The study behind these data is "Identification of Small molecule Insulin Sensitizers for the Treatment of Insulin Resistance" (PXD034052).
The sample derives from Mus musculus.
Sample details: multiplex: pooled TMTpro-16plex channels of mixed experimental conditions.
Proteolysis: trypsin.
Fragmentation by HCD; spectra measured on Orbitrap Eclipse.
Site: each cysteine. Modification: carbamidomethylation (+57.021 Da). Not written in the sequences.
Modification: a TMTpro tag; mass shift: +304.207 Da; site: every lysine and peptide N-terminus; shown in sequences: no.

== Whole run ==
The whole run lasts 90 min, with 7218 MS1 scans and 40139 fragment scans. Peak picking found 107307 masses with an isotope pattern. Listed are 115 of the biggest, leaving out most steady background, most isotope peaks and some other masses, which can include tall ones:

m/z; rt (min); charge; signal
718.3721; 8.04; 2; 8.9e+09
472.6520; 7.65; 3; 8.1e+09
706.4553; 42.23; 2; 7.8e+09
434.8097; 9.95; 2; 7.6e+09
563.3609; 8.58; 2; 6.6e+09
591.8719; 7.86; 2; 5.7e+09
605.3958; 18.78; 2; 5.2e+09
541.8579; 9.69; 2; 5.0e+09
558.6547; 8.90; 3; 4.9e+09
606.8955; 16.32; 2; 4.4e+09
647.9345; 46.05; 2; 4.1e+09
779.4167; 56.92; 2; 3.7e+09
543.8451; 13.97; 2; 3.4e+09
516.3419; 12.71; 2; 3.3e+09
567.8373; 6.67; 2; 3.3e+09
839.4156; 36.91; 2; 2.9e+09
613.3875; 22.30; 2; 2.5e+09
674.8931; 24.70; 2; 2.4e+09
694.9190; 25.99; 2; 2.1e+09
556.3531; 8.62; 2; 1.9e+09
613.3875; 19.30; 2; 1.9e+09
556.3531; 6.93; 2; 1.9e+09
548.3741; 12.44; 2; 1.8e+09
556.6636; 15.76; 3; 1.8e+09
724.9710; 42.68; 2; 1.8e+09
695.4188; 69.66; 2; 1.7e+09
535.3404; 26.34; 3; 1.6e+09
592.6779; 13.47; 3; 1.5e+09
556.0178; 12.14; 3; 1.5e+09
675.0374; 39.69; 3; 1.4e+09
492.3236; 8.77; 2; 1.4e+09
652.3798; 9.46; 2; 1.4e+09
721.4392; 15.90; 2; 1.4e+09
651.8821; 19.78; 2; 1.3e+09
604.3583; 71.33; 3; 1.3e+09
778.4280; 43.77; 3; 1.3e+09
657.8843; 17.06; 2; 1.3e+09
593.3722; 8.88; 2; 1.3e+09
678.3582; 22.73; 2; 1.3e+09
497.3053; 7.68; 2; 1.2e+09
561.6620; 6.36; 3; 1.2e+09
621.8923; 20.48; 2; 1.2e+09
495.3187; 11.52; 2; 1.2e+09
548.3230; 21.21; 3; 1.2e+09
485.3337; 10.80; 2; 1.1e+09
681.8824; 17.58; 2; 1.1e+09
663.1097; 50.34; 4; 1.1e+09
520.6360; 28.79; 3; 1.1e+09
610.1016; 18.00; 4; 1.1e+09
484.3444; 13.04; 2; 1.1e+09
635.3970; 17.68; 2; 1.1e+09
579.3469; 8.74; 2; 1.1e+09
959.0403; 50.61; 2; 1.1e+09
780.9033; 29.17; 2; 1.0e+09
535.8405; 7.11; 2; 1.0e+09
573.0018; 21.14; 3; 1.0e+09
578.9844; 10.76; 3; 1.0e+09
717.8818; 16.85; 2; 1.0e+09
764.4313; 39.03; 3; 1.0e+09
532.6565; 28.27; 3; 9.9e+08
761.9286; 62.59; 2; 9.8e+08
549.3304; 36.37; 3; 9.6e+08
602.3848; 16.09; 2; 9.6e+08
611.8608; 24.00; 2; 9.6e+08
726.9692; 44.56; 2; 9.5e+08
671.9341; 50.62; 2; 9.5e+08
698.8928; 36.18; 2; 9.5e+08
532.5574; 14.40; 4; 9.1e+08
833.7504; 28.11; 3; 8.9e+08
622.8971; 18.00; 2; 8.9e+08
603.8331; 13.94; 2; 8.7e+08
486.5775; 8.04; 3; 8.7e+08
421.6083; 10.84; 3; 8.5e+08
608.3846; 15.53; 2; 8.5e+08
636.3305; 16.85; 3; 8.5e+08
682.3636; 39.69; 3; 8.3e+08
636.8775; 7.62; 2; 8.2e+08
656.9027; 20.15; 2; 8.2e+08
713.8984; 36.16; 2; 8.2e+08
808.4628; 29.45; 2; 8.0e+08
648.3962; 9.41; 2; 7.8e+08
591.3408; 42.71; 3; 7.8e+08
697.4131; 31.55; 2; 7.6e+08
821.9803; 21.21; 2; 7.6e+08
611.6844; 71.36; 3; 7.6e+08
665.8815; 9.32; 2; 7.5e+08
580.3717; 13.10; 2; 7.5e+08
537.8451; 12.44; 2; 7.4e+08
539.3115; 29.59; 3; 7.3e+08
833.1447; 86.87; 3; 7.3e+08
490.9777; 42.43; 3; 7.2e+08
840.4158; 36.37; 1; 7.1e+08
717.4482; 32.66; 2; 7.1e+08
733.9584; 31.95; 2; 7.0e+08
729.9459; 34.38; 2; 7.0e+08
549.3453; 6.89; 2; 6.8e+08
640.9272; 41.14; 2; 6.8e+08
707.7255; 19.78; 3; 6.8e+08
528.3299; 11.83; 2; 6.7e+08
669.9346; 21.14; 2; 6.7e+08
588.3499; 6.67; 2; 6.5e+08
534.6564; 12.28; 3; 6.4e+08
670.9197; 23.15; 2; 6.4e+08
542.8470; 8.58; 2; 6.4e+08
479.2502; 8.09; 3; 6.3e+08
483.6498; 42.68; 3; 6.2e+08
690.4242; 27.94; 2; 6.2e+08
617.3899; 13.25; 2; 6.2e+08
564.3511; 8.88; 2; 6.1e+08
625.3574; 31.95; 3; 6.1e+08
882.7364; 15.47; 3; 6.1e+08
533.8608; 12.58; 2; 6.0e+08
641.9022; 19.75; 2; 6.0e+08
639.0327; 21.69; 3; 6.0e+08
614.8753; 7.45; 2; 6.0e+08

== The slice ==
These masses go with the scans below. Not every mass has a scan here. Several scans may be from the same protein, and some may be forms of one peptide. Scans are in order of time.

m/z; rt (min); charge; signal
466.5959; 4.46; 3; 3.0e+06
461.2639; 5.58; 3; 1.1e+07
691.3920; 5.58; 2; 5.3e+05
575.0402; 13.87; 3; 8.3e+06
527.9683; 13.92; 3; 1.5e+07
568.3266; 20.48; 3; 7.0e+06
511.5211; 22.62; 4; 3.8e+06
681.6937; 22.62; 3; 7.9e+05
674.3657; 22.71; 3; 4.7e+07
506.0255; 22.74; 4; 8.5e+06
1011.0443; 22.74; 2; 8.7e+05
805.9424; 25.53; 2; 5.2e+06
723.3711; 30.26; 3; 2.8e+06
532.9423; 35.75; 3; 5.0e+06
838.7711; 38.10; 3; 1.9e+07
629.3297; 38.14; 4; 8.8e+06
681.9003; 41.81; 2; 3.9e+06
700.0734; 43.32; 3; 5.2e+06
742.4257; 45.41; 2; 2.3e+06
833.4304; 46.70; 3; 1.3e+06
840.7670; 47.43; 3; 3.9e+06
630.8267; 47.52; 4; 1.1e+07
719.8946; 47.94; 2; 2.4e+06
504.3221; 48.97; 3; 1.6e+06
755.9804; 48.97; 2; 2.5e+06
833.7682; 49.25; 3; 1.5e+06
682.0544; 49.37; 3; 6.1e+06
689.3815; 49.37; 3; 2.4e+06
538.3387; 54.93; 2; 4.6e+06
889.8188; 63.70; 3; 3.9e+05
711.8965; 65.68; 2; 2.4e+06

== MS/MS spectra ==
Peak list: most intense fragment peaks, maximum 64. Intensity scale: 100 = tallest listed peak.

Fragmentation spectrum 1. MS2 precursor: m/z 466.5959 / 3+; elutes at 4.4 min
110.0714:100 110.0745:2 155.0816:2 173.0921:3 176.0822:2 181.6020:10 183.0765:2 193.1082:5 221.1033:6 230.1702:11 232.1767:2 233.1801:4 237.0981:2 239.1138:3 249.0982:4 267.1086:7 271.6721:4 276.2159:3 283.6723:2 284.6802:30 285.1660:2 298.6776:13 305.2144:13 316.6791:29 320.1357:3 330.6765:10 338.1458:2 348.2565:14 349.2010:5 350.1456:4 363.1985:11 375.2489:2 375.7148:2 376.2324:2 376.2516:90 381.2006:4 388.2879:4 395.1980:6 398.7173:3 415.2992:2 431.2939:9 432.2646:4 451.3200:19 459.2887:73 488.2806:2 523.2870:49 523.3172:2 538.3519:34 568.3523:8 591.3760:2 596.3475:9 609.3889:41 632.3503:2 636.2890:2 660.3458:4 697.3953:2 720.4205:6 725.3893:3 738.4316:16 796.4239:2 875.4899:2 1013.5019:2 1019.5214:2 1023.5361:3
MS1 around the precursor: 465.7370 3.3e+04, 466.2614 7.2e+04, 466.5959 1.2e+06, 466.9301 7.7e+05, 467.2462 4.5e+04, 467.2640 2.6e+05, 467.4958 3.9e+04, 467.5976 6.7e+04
Putative IDs:
- AM[Oxidation]HEASK (high)
Protein: Myc box-dependent-interacting protein 1 (Bin1, O08539)
Peak annotations: 110.0714 -> immonium H | 239.1138 -> internal HE-CO | 249.0982 -> internal HE-H2O | 267.1086 -> internal HE | 305.2144 -> whole tag | 320.1357 -> internal HEA-H2O | 330.6765 -> b3++ | 338.1458 -> internal HEA | 348.2565 -> a1 | 376.2516 -> b1 | 395.1980 -> b4++ | 451.3200 -> y1 | 459.2887 -> b2-CH4SO | 523.2870 -> b2 | 538.3519 -> y2 | 591.3760 -> y3-H2O | 596.3475 -> b3-CH4SO | 609.3889 -> y3 | 632.3503 -> a3 | 660.3458 -> b3 | 720.4205 -> y4-H2O | 725.3893 -> b4-CH4SO | 738.4316 -> y4 | 796.4239 -> b5-CH4SO | 875.4899 -> y5

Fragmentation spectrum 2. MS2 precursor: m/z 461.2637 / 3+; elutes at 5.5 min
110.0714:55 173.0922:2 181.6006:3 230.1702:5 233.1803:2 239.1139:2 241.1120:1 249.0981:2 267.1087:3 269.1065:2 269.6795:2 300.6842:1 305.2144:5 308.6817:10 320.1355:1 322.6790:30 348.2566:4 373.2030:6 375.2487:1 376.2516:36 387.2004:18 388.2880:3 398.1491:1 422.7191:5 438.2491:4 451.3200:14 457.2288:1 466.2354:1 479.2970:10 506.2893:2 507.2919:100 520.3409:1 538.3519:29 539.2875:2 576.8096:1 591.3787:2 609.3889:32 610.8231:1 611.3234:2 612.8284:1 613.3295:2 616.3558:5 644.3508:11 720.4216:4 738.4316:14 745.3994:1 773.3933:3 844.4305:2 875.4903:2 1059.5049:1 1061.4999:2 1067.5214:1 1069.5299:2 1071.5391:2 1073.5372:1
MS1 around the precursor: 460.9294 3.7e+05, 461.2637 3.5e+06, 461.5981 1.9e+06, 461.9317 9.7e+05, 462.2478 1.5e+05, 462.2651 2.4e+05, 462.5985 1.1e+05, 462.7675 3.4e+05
Against scan 1, the neutral mass is about 16.00 Da lighter. The peaks in common include that scan's b1, y1, y2, y3, y4 and y5. Shifted by that mass, divided by the ion's charge: that scan's b2 to 507.2919, b3 to 644.3508, b3++ to 322.6790, b4++ to 387.2004.
Putative IDs:
- AMHEASK (high)
Protein: Myc box-dependent-interacting protein 1 (Bin1, O08539)
Peak annotations: 110.0714 -> immonium H | 239.1139 -> internal HE-CO | 241.1120 -> internal MH-CO | 249.0981 -> internal HE-H2O | 267.1087 -> internal HE | 269.1065 -> internal MH | 269.6795 -> y2++ | 305.2144 -> whole tag | 322.6790 -> b3++ | 348.2566 -> a1 | 376.2516 -> b1 | 387.2004 -> b4++ | 398.1491 -> internal MHE | 422.7191 -> b5++ | 438.2491 -> y5++ | 451.3200 -> y1 | 457.2288 -> b6-H2O++ | 466.2354 -> b6++ | 479.2970 -> a2 | 507.2919 -> b2 | 520.3409 -> y2-H2O | 538.3519 -> y2 | 591.3787 -> y3-H2O | 609.3889 -> y3 | 616.3558 -> a3 | 644.3508 -> b3 | 720.4216 -> y4-H2O | 738.4316 -> y4 | 745.3994 -> a4 | 773.3933 -> b4 | 844.4305 -> b5 | 875.4903 -> y5

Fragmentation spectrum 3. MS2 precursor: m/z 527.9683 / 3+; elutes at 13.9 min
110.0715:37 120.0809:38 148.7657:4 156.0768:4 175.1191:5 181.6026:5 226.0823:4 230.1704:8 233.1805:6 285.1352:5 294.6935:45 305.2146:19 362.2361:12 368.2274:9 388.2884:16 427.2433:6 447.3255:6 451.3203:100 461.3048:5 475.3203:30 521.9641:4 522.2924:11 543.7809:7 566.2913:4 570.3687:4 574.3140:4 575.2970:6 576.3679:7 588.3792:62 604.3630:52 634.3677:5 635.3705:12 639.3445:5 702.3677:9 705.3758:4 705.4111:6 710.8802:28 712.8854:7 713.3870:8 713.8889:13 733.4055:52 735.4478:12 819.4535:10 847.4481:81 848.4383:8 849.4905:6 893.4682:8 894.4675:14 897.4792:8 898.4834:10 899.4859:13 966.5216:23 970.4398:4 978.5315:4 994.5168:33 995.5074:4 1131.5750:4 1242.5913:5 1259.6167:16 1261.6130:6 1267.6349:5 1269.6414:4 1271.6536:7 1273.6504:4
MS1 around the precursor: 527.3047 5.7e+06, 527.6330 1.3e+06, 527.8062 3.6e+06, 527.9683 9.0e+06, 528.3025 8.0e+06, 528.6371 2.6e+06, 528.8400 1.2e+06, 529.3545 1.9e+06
Putative IDs:
- GLEENFHK (high)
Protein: Myc box-dependent-interacting protein 1 (Bin1, O08539)
Peak annotations: 110.0715 -> immonium H | 120.0809 -> immonium F | 285.1352 -> internal FH | 294.6935 -> y2++ | 305.2146 -> whole tag | 362.2361 -> b1 | 368.2274 -> y3++ | 447.3255 -> a2 | 451.3203 -> y1 | 475.3203 -> b2 | 521.9641 -> prec-H2O+++ | 522.2924 -> prec-NH3+++ | 566.2913 -> b7++ | 570.3687 -> y2-H2O | 576.3679 -> a3 | 588.3792 -> y2 | 604.3630 -> b3 | 705.4111 -> a4 | 733.4055 -> b4 | 735.4478 -> y3 | 819.4535 -> a5 | 847.4481 -> b5 | 849.4905 -> y4 | 966.5216 -> a6 | 978.5315 -> y5 | 994.5168 -> b6 | 1131.5750 -> b7

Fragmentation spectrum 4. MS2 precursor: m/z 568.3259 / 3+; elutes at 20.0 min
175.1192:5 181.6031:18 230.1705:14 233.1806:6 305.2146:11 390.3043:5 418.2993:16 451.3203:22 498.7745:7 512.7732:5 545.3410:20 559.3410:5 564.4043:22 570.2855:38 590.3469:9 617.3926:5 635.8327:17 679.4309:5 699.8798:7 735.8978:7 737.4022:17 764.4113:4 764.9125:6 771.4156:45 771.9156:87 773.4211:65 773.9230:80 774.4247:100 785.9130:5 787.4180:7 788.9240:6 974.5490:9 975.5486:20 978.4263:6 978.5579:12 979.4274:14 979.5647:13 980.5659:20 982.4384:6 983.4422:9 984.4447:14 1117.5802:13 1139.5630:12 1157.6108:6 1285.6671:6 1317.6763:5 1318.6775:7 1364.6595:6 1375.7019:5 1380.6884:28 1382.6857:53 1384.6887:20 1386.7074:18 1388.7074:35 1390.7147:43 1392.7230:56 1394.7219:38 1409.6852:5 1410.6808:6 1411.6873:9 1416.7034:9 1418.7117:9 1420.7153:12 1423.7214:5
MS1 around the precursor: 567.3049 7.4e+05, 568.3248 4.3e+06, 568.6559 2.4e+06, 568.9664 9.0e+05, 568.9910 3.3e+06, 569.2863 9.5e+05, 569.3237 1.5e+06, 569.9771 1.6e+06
Putative IDs:
- LQAANAEDIK with a sodium ion in place of a proton (+21.982 Da); the site is not settled (low)
Protein: Nucleobindin-1 (Nucb1, Q02819), if the peptide is right
Peak annotations: 305.2146 -> whole tag | 390.3043 -> a1 | 418.2993 -> b1 | 451.3203 -> y1 | 564.4043 -> y2 | 617.3926 -> b3 | 679.4309 -> y3 | 1139.5630 -> b8 | 1157.6108 -> y8 | 1285.6671 -> y9

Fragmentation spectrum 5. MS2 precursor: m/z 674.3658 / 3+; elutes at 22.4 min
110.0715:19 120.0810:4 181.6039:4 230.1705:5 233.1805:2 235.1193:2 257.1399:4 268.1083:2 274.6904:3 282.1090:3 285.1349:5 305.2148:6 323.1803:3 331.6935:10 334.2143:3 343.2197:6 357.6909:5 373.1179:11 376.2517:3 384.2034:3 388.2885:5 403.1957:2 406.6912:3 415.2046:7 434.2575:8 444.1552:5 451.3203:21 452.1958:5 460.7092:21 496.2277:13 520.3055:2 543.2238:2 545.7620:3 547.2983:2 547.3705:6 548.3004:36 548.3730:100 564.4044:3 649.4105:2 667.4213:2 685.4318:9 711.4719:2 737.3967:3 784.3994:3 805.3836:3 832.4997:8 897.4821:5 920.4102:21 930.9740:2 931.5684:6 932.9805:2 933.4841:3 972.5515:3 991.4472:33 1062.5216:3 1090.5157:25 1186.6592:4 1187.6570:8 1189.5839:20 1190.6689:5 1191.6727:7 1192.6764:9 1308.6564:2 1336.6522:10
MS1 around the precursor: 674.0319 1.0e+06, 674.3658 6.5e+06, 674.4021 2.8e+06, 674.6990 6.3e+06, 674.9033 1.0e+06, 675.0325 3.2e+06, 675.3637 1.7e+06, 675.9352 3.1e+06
Putative IDs:
- ENPCDAVVFHPK (high)
Protein: Porphobilinogen deaminase (Hmbs, P22907)
Peak annotations: 110.0715 -> immonium H | 120.0810 -> immonium F | 235.1193 -> internal HP | 257.1399 -> internal FH-CO | 274.6904 -> y2++ | 285.1349 -> internal FH | 305.2148 -> whole tag | 343.2197 -> y3++ | 373.1179 -> internal PCD | 384.2034 -> internal VFH | 434.2575 -> b1 | 444.1552 -> internal PCDA | 451.3203 -> y1 | 520.3055 -> a2 | 543.2238 -> internal PCDAV | 548.3004 -> b2 | 548.3730 -> y2 | 667.4213 -> y3-H2O | 685.4318 -> y3 | 737.3967 -> y10++ | 805.3836 -> b4 | 832.4997 -> y4 | 920.4102 -> b5 | 931.5684 -> y5 | 991.4472 -> b6 | 1062.5216 -> a7 | 1090.5157 -> b7 | 1189.5839 -> b8 | 1308.6564 -> a9 | 1336.6522 -> b9

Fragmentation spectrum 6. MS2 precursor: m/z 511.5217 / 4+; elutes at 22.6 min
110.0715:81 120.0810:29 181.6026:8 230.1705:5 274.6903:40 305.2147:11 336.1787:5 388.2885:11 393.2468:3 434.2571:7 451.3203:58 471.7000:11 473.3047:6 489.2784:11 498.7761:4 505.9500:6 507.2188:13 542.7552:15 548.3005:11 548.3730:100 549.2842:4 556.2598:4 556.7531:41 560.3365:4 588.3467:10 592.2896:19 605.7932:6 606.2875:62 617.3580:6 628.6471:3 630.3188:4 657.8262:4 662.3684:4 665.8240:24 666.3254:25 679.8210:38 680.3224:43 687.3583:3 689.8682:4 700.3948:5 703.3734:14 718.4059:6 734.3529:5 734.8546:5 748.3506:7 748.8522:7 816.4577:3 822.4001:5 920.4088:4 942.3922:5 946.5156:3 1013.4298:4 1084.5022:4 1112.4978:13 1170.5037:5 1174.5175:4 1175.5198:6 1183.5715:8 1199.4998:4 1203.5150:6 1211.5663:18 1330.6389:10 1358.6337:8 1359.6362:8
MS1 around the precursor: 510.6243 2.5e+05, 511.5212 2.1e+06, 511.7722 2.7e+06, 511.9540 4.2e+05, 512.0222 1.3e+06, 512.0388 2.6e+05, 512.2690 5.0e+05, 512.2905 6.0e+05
Relative to scan 5, the neutral mass is about 21.98 Da heavier. Shared peaks include scan 5's b1, b2, y1, y2 and y2++. Shifted by that mass: that scan's b5 to 942.3922, b6 to 1013.4298, b7 to 1112.4978, b8 to 1211.5663, b9 to 1358.6337.
Putative IDs:
- ENPCDAVVFHPK and a sodium ion in place of a proton (+21.982 Da), position not fixed by the fragments (fairly high)
Protein: Porphobilinogen deaminase (Hmbs, P22907)
Peak annotations: 110.0715 -> immonium H | 120.0810 -> immonium F | 274.6903 -> y2++ | 305.2147 -> whole tag | 434.2571 -> b1 | 451.3203 -> y1 | 548.3005 -> b2 | 548.3730 -> y2 | 617.3580 -> a3 | 748.3506 -> b10++ | 748.8522 -> b10++ isotope | 942.3922 -> b5 | 1013.4298 -> b6 | 1084.5022 -> a7 | 1112.4978 -> b7 | 1183.5715 -> a8 | 1211.5663 -> b8 | 1330.6389 -> a9 | 1358.6337 -> b9 | 1359.6362 -> b9 isotope

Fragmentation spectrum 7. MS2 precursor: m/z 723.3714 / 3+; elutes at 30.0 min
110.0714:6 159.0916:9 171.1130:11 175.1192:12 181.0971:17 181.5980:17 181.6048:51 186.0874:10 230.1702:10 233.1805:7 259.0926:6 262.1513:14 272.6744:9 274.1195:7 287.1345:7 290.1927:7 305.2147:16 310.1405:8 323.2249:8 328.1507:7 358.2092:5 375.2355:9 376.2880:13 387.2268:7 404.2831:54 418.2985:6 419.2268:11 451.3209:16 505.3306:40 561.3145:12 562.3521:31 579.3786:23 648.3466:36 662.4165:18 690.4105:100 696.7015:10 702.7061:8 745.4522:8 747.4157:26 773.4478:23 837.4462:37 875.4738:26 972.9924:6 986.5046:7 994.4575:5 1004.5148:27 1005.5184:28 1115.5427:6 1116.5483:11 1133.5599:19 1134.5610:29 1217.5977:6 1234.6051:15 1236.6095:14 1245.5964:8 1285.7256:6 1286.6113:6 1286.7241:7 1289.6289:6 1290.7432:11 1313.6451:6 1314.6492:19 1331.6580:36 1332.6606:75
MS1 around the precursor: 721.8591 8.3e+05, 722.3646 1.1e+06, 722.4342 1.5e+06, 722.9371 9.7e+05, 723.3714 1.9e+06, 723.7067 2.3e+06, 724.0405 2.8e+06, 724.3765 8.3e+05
Putative IDs:
- VTGQM[Oxidation]PTEEQVSWLSR (high)
Protein: Citrate synthase, mitochondrial (Cs, Q9CZU6)
Peak annotations: 159.0916 -> immonium W | 175.1192 -> y1 | 186.0874 -> internal GQ | 259.0926 -> internal EE | 262.1513 -> y2 | 274.1195 -> internal SW | 287.1345 -> internal TGQ | 305.2147 -> whole tag | 310.1405 -> internal PTE-H2O | 328.1507 -> internal PTE | 358.2092 -> y3-NH3 | 375.2355 -> y3 | 376.2880 -> a1 | 404.2831 -> b1 | 505.3306 -> b2 | 561.3145 -> y4 | 562.3521 -> b3 | 648.3466 -> y5 | 662.4165 -> a4 | 690.4105 -> b4 | 747.4157 -> y6 | 773.4478 -> b5-CH4SO | 837.4462 -> b5 | 875.4738 -> y7 | 986.5046 -> y8-H2O | 1004.5148 -> y8 | 1005.5184 -> y8 isotope | 1115.5427 -> y9-H2O | 1133.5599 -> y9 | 1234.6051 -> y10 | 1313.6451 -> y11-H2O | 1331.6580 -> y11

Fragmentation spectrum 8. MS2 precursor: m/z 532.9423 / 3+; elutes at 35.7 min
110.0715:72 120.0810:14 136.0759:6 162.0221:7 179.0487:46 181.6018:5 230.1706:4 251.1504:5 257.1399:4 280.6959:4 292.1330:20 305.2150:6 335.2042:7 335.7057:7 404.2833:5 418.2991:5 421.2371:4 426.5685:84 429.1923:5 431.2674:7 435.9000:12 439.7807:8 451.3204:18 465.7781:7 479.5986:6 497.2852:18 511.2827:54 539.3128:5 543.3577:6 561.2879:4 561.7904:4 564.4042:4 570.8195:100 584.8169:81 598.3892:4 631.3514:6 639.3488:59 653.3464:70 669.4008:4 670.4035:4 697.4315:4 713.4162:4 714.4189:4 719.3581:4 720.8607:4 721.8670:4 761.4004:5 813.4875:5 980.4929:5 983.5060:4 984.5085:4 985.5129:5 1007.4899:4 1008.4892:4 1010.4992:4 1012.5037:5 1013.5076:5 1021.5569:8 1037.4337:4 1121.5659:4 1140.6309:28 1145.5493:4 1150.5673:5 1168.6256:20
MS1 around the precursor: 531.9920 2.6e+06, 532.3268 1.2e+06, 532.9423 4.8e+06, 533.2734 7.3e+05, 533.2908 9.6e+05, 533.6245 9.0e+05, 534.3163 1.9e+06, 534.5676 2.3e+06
Putative IDs:
- VRPGFCFHLC (high)
Protein: ATP-dependent RNA helicase A (Dhx9, O70133)
Peak annotations: 110.0715 -> immonium H | 120.0810 -> immonium F | 179.0487 -> y1 | 251.1504 -> internal HL | 280.6959 -> b2++ | 292.1330 -> y2 | 305.2150 -> whole tag | 404.2833 -> b1 | 429.1923 -> y3 | 431.2674 -> b5++ | 511.2827 -> b6++ | 543.3577 -> b2-NH3 | 584.8169 -> b7++ | 653.3464 -> b8++ | 697.4315 -> b4-NH3 | 1021.5569 -> b6 | 1037.4337 -> y8 | 1140.6309 -> a7 | 1168.6256 -> b7

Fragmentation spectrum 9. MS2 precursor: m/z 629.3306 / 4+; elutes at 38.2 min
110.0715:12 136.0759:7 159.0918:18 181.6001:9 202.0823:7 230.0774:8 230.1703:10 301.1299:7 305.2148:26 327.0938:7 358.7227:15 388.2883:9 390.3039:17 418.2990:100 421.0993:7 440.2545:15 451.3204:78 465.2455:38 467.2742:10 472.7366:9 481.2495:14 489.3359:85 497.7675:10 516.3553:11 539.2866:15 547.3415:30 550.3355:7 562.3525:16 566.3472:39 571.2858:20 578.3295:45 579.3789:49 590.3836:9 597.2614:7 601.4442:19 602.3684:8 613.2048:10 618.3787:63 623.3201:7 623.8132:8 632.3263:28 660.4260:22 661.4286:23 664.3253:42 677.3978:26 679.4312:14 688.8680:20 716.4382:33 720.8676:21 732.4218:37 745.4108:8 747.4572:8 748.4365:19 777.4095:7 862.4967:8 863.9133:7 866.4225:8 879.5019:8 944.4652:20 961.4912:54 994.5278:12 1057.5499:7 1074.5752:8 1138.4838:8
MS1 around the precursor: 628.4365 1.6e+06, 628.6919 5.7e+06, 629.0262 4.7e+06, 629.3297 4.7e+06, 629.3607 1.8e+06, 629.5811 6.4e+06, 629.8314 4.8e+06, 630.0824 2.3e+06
Putative IDs:
- IAENNDLLWM[Oxidation]DYHQK (high)
Protein: Myc box-dependent-interacting protein 1 (Bin1, O08539)
Peak annotations: 110.0715 -> immonium H | 136.0759 -> immonium Y | 159.0918 -> immonium W | 202.0823 -> internal ND-CO | 230.0774 -> internal ND | 301.1299 -> internal YH | 305.2148 -> whole tag | 358.7227 -> y3++ | 390.3039 -> a1 | 418.2990 -> b1 | 440.2545 -> y4++ | 451.3204 -> y1 | 489.3359 -> b2 | 497.7675 -> y5++ | 539.2866 -> y6-CH4SO++ | 562.3525 -> y2-NH3 | 571.2858 -> y6++ | 579.3789 -> y2 | 590.3836 -> a3 | 618.3787 -> b3 | 632.3263 -> y7-CH4SO++ | 664.3253 -> y7++ | 688.8680 -> y8-CH4SO++ | 716.4382 -> y3 | 720.8676 -> y8++ | 732.4218 -> b4 | 745.4108 -> y9-CH4SO++ | 777.4095 -> y9++ | 879.5019 -> y4 | 944.4652 -> b6-NH3 | 961.4912 -> b6 | 994.5278 -> y5 | 1057.5499 -> b7-NH3 | 1074.5752 -> b7

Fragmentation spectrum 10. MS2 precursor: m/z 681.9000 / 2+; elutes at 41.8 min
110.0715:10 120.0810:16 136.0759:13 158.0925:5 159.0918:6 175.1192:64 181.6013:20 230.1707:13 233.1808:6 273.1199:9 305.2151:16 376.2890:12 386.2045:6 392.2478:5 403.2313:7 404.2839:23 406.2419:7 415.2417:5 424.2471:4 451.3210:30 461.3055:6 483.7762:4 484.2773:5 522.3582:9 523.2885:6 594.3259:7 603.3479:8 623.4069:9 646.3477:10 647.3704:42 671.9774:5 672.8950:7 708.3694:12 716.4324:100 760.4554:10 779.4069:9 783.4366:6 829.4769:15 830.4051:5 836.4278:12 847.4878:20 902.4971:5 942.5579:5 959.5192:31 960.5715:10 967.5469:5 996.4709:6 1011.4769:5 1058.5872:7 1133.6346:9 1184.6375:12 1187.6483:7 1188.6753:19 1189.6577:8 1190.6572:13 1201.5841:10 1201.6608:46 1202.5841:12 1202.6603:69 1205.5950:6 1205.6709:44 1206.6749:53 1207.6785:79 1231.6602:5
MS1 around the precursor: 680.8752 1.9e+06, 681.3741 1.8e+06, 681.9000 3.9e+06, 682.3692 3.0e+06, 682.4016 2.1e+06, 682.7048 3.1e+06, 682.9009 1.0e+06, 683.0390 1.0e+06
Putative IDs:
- VGADLSLLDR (high)
Protein: Nuclear factor NF-kappa-B p105 subunit (Nfkb1, P25799)
Peak annotations: 158.0925 -> y1-NH3 | 175.1192 -> y1 | 273.1199 -> y2-NH3 | 305.2151 -> whole tag | 376.2890 -> a1 | 386.2045 -> y3-NH3 | 403.2313 -> y3 | 404.2839 -> b1 | 461.3055 -> b2 | 603.3479 -> y5 | 647.3704 -> b4 | 672.8950 -> prec-H2O++ | 716.4324 -> y6 | 760.4554 -> b5 | 829.4769 -> b6-H2O | 847.4878 -> b6 | 902.4971 -> y8 | 942.5579 -> b7-H2O | 959.5192 -> y9 | 960.5715 -> b7 | 1188.6753 -> b9

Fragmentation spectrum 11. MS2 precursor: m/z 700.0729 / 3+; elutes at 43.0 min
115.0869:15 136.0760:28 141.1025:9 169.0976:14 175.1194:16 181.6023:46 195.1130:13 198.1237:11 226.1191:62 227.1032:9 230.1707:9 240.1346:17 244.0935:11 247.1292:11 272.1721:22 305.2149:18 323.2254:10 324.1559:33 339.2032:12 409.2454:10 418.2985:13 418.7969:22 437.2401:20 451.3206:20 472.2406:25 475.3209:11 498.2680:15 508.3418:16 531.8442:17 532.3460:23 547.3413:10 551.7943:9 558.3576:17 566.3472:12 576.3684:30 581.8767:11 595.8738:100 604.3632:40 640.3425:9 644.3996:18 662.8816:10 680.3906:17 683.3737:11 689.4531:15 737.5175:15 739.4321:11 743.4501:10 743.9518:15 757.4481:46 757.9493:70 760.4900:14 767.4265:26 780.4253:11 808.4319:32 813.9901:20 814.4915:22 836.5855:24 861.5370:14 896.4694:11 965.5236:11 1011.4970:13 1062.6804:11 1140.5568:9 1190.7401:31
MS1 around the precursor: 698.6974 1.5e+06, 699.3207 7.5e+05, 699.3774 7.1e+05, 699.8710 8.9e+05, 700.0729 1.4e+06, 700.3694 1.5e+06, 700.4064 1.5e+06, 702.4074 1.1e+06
Putative IDs:
- KVPEQPPELPQLD (high)
Protein: Nucleobindin-1 (Nucb1, Q02819)
Peak annotations: 247.1292 -> y2 | 305.2149 -> whole tag | 324.1559 -> internal PPE | 339.2032 -> internal LPQ | 418.7969 -> b2++ | 437.2401 -> internal PPEL | 472.2406 -> y4 | 531.8442 -> b4++ | 595.8738 -> b5++ | 644.3996 -> b6++ | 737.5175 -> b1 | 757.4481 -> b8++ | 757.9493 -> b8++ isotope | 813.9901 -> b9++ | 814.4915 -> b9++ isotope | 836.5855 -> b2 | 1062.6804 -> b4 | 1190.7401 -> b5

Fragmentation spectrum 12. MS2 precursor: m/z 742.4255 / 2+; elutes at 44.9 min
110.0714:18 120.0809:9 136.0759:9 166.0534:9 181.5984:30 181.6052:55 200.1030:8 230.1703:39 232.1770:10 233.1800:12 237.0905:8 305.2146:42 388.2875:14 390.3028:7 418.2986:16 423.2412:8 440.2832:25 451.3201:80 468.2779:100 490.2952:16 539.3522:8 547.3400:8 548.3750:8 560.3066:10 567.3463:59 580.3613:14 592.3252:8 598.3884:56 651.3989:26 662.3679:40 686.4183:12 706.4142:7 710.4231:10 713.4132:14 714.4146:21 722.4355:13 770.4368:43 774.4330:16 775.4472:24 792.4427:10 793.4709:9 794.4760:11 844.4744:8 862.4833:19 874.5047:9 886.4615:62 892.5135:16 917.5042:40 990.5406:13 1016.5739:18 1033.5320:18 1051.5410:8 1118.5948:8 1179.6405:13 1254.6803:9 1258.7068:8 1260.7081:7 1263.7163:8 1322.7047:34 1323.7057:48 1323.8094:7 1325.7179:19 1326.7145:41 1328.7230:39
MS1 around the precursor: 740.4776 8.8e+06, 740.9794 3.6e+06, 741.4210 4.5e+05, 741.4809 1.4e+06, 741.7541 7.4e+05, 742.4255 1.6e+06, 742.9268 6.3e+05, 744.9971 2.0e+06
Putative IDs:
- YVFGDFK (high)
Protein: Endoplasmic reticulum resident protein 44 (Erp44, Q9D1Q6)
Peak annotations: 120.0809 -> immonium F | 136.0759 -> immonium Y | 305.2146 -> whole tag | 440.2832 -> a1 | 451.3201 -> y1 | 468.2779 -> b1 | 539.3522 -> a2 | 567.3463 -> b2 | 598.3884 -> y2 | 686.4183 -> a3 | 713.4132 -> y3 | 714.4146 -> b3 | 770.4368 -> y4 | 886.4615 -> b5 | 917.5042 -> y5 | 1016.5739 -> y6 | 1033.5320 -> b6

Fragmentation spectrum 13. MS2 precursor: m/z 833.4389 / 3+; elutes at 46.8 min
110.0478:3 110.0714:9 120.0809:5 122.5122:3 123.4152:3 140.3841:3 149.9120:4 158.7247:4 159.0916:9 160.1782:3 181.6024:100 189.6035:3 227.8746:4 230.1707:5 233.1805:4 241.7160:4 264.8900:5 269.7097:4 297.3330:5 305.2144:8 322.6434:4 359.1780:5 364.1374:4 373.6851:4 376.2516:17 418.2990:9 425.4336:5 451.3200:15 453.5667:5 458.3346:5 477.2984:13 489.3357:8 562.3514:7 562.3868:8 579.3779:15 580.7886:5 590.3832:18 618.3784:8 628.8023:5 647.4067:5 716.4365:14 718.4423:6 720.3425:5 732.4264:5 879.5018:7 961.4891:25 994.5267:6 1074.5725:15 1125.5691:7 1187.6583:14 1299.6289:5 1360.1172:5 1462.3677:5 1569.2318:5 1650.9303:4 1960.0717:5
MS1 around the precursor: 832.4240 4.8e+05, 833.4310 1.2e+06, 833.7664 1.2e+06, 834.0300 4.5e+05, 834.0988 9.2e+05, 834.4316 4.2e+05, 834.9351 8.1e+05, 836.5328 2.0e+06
Against scan 9, the neutral mass is about 16.00 Da lighter. Recurring here: scan 9's b4, b6, b7, y1, y2, y3, y4 and y5.
Putative IDs:
- IAENNDLLWMDYHQK (high)
Protein: Myc box-dependent-interacting protein 1 (Bin1, O08539)
Peak annotations: 110.0714 -> immonium H | 159.0916 -> immonium W | 305.2144 -> whole tag | 418.2990 -> b1 | 451.3200 -> y1 | 489.3357 -> b2 | 562.3514 -> y2-NH3 | 579.3779 -> y2 | 590.3832 -> a3 | 618.3784 -> b3 | 716.4365 -> y3 | 732.4264 -> b4 | 879.5018 -> y4 | 961.4891 -> b6 | 994.5267 -> y5 | 1074.5725 -> b7 | 1125.5691 -> y6 | 1187.6583 -> b8

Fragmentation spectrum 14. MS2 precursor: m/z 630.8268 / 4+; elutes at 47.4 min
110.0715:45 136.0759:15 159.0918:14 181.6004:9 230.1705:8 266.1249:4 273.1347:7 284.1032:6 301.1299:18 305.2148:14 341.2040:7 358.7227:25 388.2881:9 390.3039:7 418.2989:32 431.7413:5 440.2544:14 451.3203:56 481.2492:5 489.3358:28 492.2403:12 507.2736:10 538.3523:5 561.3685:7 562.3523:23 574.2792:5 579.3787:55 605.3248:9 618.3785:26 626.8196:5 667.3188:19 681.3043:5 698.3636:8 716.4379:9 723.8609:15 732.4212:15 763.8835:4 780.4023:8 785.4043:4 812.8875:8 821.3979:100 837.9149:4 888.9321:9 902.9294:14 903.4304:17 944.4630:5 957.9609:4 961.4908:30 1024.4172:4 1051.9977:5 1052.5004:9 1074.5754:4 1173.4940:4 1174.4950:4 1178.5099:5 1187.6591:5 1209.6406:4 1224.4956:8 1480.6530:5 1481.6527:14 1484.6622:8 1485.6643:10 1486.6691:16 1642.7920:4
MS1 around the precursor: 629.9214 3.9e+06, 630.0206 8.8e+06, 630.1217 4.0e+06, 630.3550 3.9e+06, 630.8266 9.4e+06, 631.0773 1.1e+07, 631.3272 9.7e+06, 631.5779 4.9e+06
Against scan 13, this peptide measures about 21.98 Da heavier. Recurring here: that scan's b3, b4, b6, b7, b8, y1, y2 and y3.
Putative IDs:
- IAENNDLLWMDYHQK with a sodium ion in place of a proton (+21.982 Da) (unlocalised) (fairly high)
Protein: Myc box-dependent-interacting protein 1 (Bin1, O08539)
Peak annotations: 110.0715 -> immonium H | 136.0759 -> immonium Y | 159.0918 -> immonium W | 266.1249 -> internal HQ | 273.1347 -> internal YH-CO | 301.1299 -> internal YH | 305.2148 -> whole tag | 358.7227 -> y3++ | 390.3039 -> a1 | 418.2989 -> b1 | 431.7413 -> y4-NH3++ | 440.2544 -> y4++ | 451.3203 -> y1 | 489.3358 -> b2 | 561.3685 -> y2-H2O | 562.3523 -> y2-NH3 | 574.2792 -> y6++ | 579.3787 -> y2 | 618.3785 -> b3 | 667.3188 -> y7++ | 716.4379 -> y3 | 723.8609 -> y8++ | 732.4212 -> b4 | 780.4023 -> y9++ | 837.9149 -> y10++ | 944.4630 -> b6-NH3 | 961.4908 -> b6 | 1051.9977 -> y14++ | 1052.5004 -> y14++ isotope | 1074.5754 -> b7 | 1187.6591 -> b8

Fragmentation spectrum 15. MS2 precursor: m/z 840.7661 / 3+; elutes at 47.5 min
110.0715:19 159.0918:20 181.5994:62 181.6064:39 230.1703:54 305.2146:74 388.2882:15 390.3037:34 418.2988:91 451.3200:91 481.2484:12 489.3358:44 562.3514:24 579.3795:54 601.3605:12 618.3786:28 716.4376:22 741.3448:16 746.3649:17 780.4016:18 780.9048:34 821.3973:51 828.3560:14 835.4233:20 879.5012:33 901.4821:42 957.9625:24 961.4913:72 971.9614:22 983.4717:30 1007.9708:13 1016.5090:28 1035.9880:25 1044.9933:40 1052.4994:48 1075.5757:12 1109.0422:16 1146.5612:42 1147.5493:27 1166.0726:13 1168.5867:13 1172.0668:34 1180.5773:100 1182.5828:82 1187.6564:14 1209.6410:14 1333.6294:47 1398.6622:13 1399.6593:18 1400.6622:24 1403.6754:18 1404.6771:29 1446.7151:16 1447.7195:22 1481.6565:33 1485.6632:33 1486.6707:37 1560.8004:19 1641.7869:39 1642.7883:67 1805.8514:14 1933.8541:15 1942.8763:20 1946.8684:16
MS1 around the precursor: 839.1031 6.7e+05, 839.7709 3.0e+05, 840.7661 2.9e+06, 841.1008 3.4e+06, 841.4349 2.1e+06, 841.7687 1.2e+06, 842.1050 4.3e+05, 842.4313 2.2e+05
Same neutral mass as scan 14, at another charge and at about the same time. Recurring here: that scan's b2, b3, b6, b8, y1, y2, y3 and y9++.
Putative IDs:
- IAENNDLLWMDYHQK + a sodium ion in place of a proton (+21.982 Da) (site open) (fairly high)
Protein: Myc box-dependent-interacting protein 1 (Bin1, O08539)
Peak annotations: 110.0715 -> immonium H | 159.0918 -> immonium W | 305.2146 -> whole tag | 390.3037 -> a1 | 418.2988 -> b1 | 451.3200 -> y1 | 489.3358 -> b2 | 562.3514 -> y2-NH3 | 579.3795 -> y2 | 618.3786 -> b3 | 716.4376 -> y3 | 780.4016 -> y9++ | 780.9048 -> y9++ isotope | 879.5012 -> y4 | 961.4913 -> b6 | 1007.9708 -> y13-NH3++ | 1016.5090 -> y5 | 1147.5493 -> y6 | 1187.6564 -> b8 | 1333.6294 -> y7 | 1446.7151 -> y8 | 1447.7195 -> y8 isotope | 1641.7869 -> b11 | 1642.7883 -> b11 isotope

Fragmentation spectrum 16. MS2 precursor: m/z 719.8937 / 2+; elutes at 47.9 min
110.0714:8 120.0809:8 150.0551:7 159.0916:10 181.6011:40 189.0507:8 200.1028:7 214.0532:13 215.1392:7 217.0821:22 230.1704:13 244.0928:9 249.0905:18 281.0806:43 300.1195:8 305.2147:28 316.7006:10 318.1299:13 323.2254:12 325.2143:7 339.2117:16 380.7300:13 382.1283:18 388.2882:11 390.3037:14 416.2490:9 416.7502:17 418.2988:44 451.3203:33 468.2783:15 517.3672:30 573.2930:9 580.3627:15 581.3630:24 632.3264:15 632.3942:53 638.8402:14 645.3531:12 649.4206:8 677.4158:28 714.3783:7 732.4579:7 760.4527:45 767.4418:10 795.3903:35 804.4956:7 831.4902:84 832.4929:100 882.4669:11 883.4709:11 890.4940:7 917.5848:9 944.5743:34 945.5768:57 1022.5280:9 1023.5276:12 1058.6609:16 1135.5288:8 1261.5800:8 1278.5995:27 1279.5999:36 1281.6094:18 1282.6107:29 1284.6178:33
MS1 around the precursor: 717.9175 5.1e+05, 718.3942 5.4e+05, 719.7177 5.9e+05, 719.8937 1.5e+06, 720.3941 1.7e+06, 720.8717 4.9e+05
Putative IDs:
- LVDQALLTM[Oxidation]D (high)
Protein: Myc box-dependent-interacting protein 1 (Bin1, O08539)
Peak annotations: 217.0821 -> y2-CH4SO | 281.0806 -> y2 | 305.2147 -> whole tag | 318.1299 -> y3-CH4SO | 382.1283 -> y3 | 390.3037 -> a1 | 418.2988 -> b1 | 517.3672 -> b2 | 632.3942 -> b3 | 732.4579 -> a4 | 760.4527 -> b4 | 831.4902 -> b5 | 944.5743 -> b6

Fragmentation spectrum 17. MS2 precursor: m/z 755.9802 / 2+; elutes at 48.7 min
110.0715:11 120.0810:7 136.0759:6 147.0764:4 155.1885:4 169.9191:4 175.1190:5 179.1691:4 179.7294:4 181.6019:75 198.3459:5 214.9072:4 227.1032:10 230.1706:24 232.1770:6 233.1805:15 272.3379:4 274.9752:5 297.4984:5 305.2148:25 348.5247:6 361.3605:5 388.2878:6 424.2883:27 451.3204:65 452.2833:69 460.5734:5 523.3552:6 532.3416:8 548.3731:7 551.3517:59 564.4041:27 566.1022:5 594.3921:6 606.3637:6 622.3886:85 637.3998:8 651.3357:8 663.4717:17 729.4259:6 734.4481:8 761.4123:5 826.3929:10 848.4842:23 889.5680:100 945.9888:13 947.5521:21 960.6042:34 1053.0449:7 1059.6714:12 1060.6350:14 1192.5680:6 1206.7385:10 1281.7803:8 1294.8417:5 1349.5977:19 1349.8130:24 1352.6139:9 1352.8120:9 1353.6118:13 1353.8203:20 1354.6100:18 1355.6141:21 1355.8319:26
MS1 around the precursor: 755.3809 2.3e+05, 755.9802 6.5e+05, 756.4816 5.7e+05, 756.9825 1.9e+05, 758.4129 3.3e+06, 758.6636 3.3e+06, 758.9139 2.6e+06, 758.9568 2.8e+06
Putative IDs:
- FVAPEVLK (high)
Protein: Ribosomal protein S6 kinase alpha-3 (Rps6ka3, P18654) (or a close relative)
Peak annotations: 120.0810 -> immonium F | 227.1032 -> internal PE | 305.2148 -> whole tag | 424.2883 -> a1 | 451.3204 -> y1 | 452.2833 -> b1 | 523.3552 -> a2 | 551.3517 -> b2 | 564.4041 -> y2 | 594.3921 -> a3 | 622.3886 -> b3 | 663.4717 -> y3 | 848.4842 -> b5 | 889.5680 -> y5 | 947.5521 -> b6 | 960.6042 -> y6 | 1059.6714 -> y7 | 1060.6350 -> b7

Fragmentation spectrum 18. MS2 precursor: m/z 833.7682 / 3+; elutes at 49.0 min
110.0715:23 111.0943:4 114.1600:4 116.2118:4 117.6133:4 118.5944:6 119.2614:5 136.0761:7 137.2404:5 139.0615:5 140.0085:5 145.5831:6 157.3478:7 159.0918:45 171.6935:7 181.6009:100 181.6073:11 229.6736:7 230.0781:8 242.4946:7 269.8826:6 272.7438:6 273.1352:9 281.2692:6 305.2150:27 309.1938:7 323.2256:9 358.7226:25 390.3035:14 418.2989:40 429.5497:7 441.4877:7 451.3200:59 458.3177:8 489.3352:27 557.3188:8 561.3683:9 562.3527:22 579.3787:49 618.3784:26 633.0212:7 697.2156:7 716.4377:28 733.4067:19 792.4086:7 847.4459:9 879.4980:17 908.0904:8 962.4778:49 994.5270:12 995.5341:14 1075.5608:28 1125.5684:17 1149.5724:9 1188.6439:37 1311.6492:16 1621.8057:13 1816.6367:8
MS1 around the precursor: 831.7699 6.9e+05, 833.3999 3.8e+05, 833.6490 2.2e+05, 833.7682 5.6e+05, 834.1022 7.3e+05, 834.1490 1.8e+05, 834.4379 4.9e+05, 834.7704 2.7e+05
Compared with scan 13, the neutral mass is about 0.99 Da heavier. Shared peaks include scan 13's b2, b3, y1, y2, y3, y4, y5 and y6. Shifted by that mass: scan 13's b4 to 733.4067, b6 to 962.4778, b7 to 1075.5608, b8 to 1188.6439.
Putative IDs:
- IAEN[Deamidated]NDLLWMDYHQK (high)
Protein: Myc box-dependent-interacting protein 1 (Bin1, O08539)
Peak annotations: 110.0715 -> immonium H | 136.0761 -> immonium Y | 159.0918 -> immonium W | 230.0781 -> internal N[Deamidated]N | 305.2150 -> whole tag | 358.7226 -> y3++ | 390.3035 -> a1 | 418.2989 -> b1 | 451.3200 -> y1 | 489.3352 -> b2 | 561.3683 -> y2-H2O | 562.3527 -> y2-NH3 | 579.3787 -> y2 | 618.3784 -> b3 | 716.4377 -> y3 | 733.4067 -> b4 | 847.4459 -> b5 | 879.4980 -> y4 | 962.4778 -> b6 | 994.5270 -> y5 | 995.5341 -> y5 isotope | 1075.5608 -> b7 | 1125.5684 -> y6 | 1188.6439 -> b8 | 1311.6492 -> y7

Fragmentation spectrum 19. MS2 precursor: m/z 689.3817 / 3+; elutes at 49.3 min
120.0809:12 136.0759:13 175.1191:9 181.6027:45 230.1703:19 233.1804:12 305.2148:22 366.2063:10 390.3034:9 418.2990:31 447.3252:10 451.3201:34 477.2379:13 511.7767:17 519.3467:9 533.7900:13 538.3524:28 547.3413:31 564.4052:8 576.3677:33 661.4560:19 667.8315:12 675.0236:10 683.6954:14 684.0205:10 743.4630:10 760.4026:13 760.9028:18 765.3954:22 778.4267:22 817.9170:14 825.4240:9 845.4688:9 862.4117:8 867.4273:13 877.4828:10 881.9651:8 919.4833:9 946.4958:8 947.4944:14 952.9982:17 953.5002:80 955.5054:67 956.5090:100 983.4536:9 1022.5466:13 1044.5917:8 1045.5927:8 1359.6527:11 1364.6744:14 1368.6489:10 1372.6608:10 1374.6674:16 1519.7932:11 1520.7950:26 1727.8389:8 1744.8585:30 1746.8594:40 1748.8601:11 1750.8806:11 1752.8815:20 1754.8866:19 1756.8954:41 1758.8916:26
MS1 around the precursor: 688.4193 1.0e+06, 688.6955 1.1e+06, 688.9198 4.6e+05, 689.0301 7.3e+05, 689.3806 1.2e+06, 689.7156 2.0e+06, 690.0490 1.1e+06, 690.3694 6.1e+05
Putative IDs: no peptide assigned

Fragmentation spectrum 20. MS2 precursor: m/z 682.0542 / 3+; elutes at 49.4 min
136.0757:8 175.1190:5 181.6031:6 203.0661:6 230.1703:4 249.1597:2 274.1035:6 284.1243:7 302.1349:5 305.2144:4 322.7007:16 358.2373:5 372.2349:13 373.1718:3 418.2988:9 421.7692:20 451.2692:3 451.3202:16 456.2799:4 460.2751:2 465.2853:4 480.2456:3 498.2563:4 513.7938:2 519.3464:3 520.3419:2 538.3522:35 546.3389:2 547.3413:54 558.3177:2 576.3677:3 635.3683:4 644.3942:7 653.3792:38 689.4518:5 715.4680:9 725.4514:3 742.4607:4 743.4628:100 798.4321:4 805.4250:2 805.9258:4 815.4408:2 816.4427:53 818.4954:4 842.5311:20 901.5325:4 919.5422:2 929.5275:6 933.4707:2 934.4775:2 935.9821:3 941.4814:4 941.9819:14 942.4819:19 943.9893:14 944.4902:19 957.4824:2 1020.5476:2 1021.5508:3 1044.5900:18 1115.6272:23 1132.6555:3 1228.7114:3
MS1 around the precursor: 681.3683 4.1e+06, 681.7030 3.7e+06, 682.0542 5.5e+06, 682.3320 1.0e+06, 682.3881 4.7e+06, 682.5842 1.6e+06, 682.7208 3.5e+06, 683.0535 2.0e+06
Putative IDs:
- LEPVVSDAIYDSK (high)
Protein: Nuclear factor NF-kappa-B p105 subunit (Nfkb1, P25799)
Peak annotations: 136.0757 -> immonium Y | 203.0661 -> internal SD | 274.1035 -> internal SDA | 284.1243 -> internal VSD-H2O | 302.1349 -> internal VSD | 305.2144 -> whole tag | 373.1718 -> internal VSDA | 418.2988 -> b1 | 451.3202 -> y1 | 498.2563 -> internal PVVSD | 519.3464 -> a2 | 520.3419 -> y2-H2O | 538.3522 -> y2 | 547.3413 -> b2 | 635.3683 -> y3-H2O | 644.3942 -> b3 | 653.3792 -> y3 | 715.4680 -> a4 | 725.4514 -> b4-H2O | 743.4628 -> b4 | 798.4321 -> y4-H2O | 805.4250 -> y12-NH3++ | 805.9258 -> y12-NH3++ isotope | 816.4427 -> y4 | 842.5311 -> b5 | 929.5275 -> y5 | 1044.5900 -> b7 | 1115.6272 -> b8 | 1228.7114 -> b9

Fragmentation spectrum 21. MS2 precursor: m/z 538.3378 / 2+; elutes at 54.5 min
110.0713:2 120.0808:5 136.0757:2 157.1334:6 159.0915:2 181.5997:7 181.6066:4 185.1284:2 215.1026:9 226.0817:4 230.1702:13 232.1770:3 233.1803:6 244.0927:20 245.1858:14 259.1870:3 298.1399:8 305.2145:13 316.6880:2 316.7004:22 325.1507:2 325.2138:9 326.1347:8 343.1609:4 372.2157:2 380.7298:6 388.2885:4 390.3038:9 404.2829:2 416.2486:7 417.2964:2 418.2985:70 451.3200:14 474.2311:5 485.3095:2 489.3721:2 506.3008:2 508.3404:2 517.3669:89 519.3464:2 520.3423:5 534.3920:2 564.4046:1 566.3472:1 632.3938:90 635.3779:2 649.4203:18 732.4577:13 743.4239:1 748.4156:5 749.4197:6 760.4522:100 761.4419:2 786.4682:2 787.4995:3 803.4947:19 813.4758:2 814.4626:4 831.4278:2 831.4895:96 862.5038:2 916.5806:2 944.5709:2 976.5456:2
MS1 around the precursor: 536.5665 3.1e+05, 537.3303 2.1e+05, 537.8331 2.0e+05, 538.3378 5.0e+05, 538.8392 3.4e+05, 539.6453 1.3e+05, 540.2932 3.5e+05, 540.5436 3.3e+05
Relative to scan 16, the neutral mass is about 363.11 Da lighter. Recurring here: that scan's b1, b2, b3, b4, b5 and b6.
Putative IDs:
- LVDQALL (high)
Protein: Myc box-dependent-interacting protein 1 (Bin1, O08539)
Peak annotations: 157.1334 -> internal AL-CO | 185.1284 -> internal AL | 215.1026 -> internal VD | 244.0927 -> internal DQ | 245.1858 -> y2 | 305.2145 -> whole tag | 343.1609 -> internal VDQ | 390.3038 -> a1 | 418.2985 -> b1 | 489.3721 -> a2 | 517.3669 -> b2 | 632.3938 -> b3 | 732.4577 -> a4 | 743.4239 -> b4-NH3 | 760.4522 -> b4 | 803.4947 -> a5 | 813.4758 -> b5-H2O | 814.4626 -> b5-NH3 | 831.4895 -> b5 | 916.5806 -> a6 | 944.5709 -> b6

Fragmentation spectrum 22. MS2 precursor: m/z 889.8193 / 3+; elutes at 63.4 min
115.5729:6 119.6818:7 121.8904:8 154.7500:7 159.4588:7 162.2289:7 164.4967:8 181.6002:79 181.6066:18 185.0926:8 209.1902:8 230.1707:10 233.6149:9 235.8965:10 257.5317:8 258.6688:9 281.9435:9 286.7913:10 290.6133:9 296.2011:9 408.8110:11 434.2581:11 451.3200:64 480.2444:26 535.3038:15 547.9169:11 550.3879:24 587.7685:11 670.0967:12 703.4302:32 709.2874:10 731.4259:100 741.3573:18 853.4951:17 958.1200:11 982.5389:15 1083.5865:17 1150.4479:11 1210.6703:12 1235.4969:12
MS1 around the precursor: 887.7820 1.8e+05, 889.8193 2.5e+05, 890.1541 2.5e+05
Putative IDs:
- ETPVPPGLDFNLTESDTVK (high)
Protein: Caskin-2 (Caskin2, Q8VHK1)
Peak annotations: 434.2581 -> b1 | 451.3200 -> y1 | 480.2444 -> internal PPGLD | 535.3038 -> b2 | 550.3879 -> y2 | 703.4302 -> a4 | 731.4259 -> b4 | 853.4951 -> y5 | 1083.5865 -> y7 | 1210.6703 -> b9

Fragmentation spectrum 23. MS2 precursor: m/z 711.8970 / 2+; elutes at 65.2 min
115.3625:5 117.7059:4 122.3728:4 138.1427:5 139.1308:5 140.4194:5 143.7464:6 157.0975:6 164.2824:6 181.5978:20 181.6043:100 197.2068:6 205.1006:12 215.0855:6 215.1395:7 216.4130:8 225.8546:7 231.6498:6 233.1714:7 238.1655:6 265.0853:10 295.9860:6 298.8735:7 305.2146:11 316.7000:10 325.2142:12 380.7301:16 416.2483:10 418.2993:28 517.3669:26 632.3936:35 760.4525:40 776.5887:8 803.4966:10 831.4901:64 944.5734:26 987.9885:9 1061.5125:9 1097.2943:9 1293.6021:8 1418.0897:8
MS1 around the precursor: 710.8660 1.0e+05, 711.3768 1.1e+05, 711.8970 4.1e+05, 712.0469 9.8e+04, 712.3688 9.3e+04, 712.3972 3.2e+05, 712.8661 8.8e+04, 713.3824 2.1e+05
Compared with scan 16, the neutral mass is about 15.99 Da lighter. Recurring here: that scan's b1, b2, b3, b4, b5 and b6. Shifted by that mass: scan 16's y2 to 265.0853.
Putative IDs:
- LVDQALLTMD (high)
Protein: Myc box-dependent-interacting protein 1 (Bin1, O08539)
Peak annotations: 265.0853 -> y2 | 305.2146 -> whole tag | 418.2993 -> b1 | 517.3669 -> b2 | 632.3936 -> b3 | 760.4525 -> b4 | 803.4966 -> a5 | 831.4901 -> b5 | 944.5734 -> b6

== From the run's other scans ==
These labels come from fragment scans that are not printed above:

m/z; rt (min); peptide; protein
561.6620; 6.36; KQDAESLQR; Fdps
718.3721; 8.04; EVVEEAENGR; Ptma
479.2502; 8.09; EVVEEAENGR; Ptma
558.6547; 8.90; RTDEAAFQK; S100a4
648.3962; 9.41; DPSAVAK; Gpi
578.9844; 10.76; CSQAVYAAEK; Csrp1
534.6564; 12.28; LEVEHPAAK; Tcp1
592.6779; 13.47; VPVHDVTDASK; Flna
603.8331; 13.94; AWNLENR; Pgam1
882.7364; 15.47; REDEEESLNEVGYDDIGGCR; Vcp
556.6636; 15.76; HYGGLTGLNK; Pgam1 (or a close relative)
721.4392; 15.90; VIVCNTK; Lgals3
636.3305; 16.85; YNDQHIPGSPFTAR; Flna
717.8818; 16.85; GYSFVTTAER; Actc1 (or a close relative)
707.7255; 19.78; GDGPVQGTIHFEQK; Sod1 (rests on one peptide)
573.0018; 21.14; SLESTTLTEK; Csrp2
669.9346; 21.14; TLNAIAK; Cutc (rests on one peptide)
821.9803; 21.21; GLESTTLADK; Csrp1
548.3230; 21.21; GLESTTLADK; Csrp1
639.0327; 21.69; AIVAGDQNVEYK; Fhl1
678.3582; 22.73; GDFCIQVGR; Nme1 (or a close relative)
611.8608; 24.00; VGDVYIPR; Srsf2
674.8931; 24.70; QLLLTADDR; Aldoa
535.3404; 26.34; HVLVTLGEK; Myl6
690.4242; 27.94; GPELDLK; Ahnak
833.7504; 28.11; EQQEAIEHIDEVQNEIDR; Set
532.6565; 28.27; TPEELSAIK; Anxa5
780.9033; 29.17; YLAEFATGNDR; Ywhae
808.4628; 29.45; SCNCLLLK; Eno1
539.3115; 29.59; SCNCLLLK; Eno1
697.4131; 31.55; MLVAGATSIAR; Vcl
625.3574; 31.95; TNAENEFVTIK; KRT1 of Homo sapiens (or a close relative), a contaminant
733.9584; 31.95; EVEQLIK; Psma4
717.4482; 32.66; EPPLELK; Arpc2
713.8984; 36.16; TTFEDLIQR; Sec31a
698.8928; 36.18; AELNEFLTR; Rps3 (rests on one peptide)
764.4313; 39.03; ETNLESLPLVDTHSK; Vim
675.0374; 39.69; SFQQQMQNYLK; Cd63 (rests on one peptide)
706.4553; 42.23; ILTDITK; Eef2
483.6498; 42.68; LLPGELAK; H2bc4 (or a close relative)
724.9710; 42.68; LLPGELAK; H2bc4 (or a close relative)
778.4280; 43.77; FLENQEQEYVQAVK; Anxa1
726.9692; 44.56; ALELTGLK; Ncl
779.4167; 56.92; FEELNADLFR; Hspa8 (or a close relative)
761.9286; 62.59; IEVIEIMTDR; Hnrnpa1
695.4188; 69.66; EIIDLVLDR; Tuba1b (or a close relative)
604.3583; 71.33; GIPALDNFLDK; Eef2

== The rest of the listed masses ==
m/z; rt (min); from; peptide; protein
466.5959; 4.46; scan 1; AM[Oxidation]HEASK; Bin1
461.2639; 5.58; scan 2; AMHEASK; Bin1
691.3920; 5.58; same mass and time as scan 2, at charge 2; AMHEASK; Bin1
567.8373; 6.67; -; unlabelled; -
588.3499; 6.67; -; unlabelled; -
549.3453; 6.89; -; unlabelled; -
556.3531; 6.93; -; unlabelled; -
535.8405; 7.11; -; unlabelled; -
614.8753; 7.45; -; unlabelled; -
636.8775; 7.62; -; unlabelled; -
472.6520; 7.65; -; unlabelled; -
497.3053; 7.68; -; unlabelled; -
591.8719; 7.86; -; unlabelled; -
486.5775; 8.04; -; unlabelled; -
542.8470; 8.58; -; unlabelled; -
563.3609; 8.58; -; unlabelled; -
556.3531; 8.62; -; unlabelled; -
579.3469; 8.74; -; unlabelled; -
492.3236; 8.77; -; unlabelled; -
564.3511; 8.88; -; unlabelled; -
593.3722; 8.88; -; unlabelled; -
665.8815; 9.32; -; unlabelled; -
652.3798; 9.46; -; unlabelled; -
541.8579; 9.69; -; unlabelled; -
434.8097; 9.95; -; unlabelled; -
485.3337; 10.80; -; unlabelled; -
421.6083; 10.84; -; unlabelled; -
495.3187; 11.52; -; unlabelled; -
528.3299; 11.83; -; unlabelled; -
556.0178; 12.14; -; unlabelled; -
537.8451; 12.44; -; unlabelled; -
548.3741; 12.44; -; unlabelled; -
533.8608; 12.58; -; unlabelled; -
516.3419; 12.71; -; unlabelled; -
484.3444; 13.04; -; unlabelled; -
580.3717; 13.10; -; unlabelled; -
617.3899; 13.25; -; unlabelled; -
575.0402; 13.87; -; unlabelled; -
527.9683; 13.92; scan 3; GLEENFHK; Bin1
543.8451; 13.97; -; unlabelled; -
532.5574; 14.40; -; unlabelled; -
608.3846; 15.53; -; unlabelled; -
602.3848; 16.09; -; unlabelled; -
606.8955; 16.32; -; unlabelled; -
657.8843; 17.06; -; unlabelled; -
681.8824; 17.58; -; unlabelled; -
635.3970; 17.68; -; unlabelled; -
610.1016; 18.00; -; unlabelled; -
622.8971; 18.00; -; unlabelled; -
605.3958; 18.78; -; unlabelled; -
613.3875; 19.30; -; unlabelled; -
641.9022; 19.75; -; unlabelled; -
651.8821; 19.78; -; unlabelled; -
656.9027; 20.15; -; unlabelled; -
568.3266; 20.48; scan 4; LQAANAEDIK and a sodium ion in place of a proton (+21.982 Da), position not fixed by the fragments (only a guess); Nucb1, if the peptide is right
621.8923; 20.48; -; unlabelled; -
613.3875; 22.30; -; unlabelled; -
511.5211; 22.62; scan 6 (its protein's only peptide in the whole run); ENPCDAVVFHPK and a sodium ion in place of a proton (+21.982 Da), position not fixed by the fragments; Hmbs (rests on one peptide)
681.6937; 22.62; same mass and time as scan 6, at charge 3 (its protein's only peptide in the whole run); ENPCDAVVFHPK plus a sodium ion in place of a proton (+21.982 Da), site not determined; Hmbs (rests on one peptide)
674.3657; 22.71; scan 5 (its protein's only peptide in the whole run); ENPCDAVVFHPK; Hmbs (rests on one peptide)
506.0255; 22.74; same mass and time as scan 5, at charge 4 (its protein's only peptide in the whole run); ENPCDAVVFHPK; Hmbs (rests on one peptide)
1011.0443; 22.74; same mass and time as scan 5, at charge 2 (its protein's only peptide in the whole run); ENPCDAVVFHPK; Hmbs (rests on one peptide)
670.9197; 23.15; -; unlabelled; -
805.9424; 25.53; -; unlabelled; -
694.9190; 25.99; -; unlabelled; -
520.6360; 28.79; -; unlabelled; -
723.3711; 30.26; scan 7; VTGQM[Oxidation]PTEEQVSWLSR; Cs
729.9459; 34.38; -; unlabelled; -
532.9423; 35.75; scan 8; VRPGFCFHLC; Dhx9
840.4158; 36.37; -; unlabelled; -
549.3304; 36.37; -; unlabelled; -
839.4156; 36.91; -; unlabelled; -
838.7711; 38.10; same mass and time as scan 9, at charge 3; IAENNDLLWM[Oxidation]DYHQK; Bin1
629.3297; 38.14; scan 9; IAENNDLLWM[Oxidation]DYHQK; Bin1
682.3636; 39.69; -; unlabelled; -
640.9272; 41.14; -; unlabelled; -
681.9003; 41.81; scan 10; VGADLSLLDR; Nfkb1
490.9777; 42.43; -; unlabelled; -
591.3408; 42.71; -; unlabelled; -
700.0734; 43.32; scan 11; KVPEQPPELPQLD; Nucb1
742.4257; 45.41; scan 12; YVFGDFK; Erp44
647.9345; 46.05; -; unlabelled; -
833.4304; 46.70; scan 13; IAENNDLLWMDYHQK; Bin1
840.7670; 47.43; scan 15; IAENNDLLWMDYHQK with a sodium ion in place of a proton (+21.982 Da) (unlocalised); Bin1
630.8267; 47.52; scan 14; IAENNDLLWMDYHQK with a sodium ion in place of a proton (+21.982 Da); the site is not settled; Bin1
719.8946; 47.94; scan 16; LVDQALLTM[Oxidation]D; Bin1
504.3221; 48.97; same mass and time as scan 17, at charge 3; FVAPEVLK; Rps6ka3 (or a close relative)
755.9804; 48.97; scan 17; FVAPEVLK; Rps6ka3 (or a close relative)
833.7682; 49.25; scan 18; IAEN[Deamidated]NDLLWMDYHQK; Bin1
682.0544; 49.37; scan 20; LEPVVSDAIYDSK; Nfkb1
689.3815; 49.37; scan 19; unlabelled; -
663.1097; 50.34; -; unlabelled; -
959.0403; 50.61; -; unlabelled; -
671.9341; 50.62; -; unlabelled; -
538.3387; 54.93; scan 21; LVDQALL; Bin1
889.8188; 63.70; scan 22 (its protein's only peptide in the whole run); ETPVPPGLDFNLTESDTVK; Caskin2 (rests on one peptide)
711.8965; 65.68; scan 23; LVDQALLTMD; Bin1
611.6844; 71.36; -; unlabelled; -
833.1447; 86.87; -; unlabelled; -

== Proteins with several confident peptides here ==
- Scans 1, 2, 3, 9, 13, 14, 15, 16, 18, 21 and 23: 5 peptides of Myc box-dependent-interacting protein 1 (Bin1, O08539). These scans cover residues 74-80, 103-127 and 247-254 of its 588 residues.
- Scans 10 and 20: 2 peptides of Nuclear factor NF-kappa-B p105 subunit (Nfkb1, P25799). These scans cover residues 229-241 and 600-609 of its 971 residues.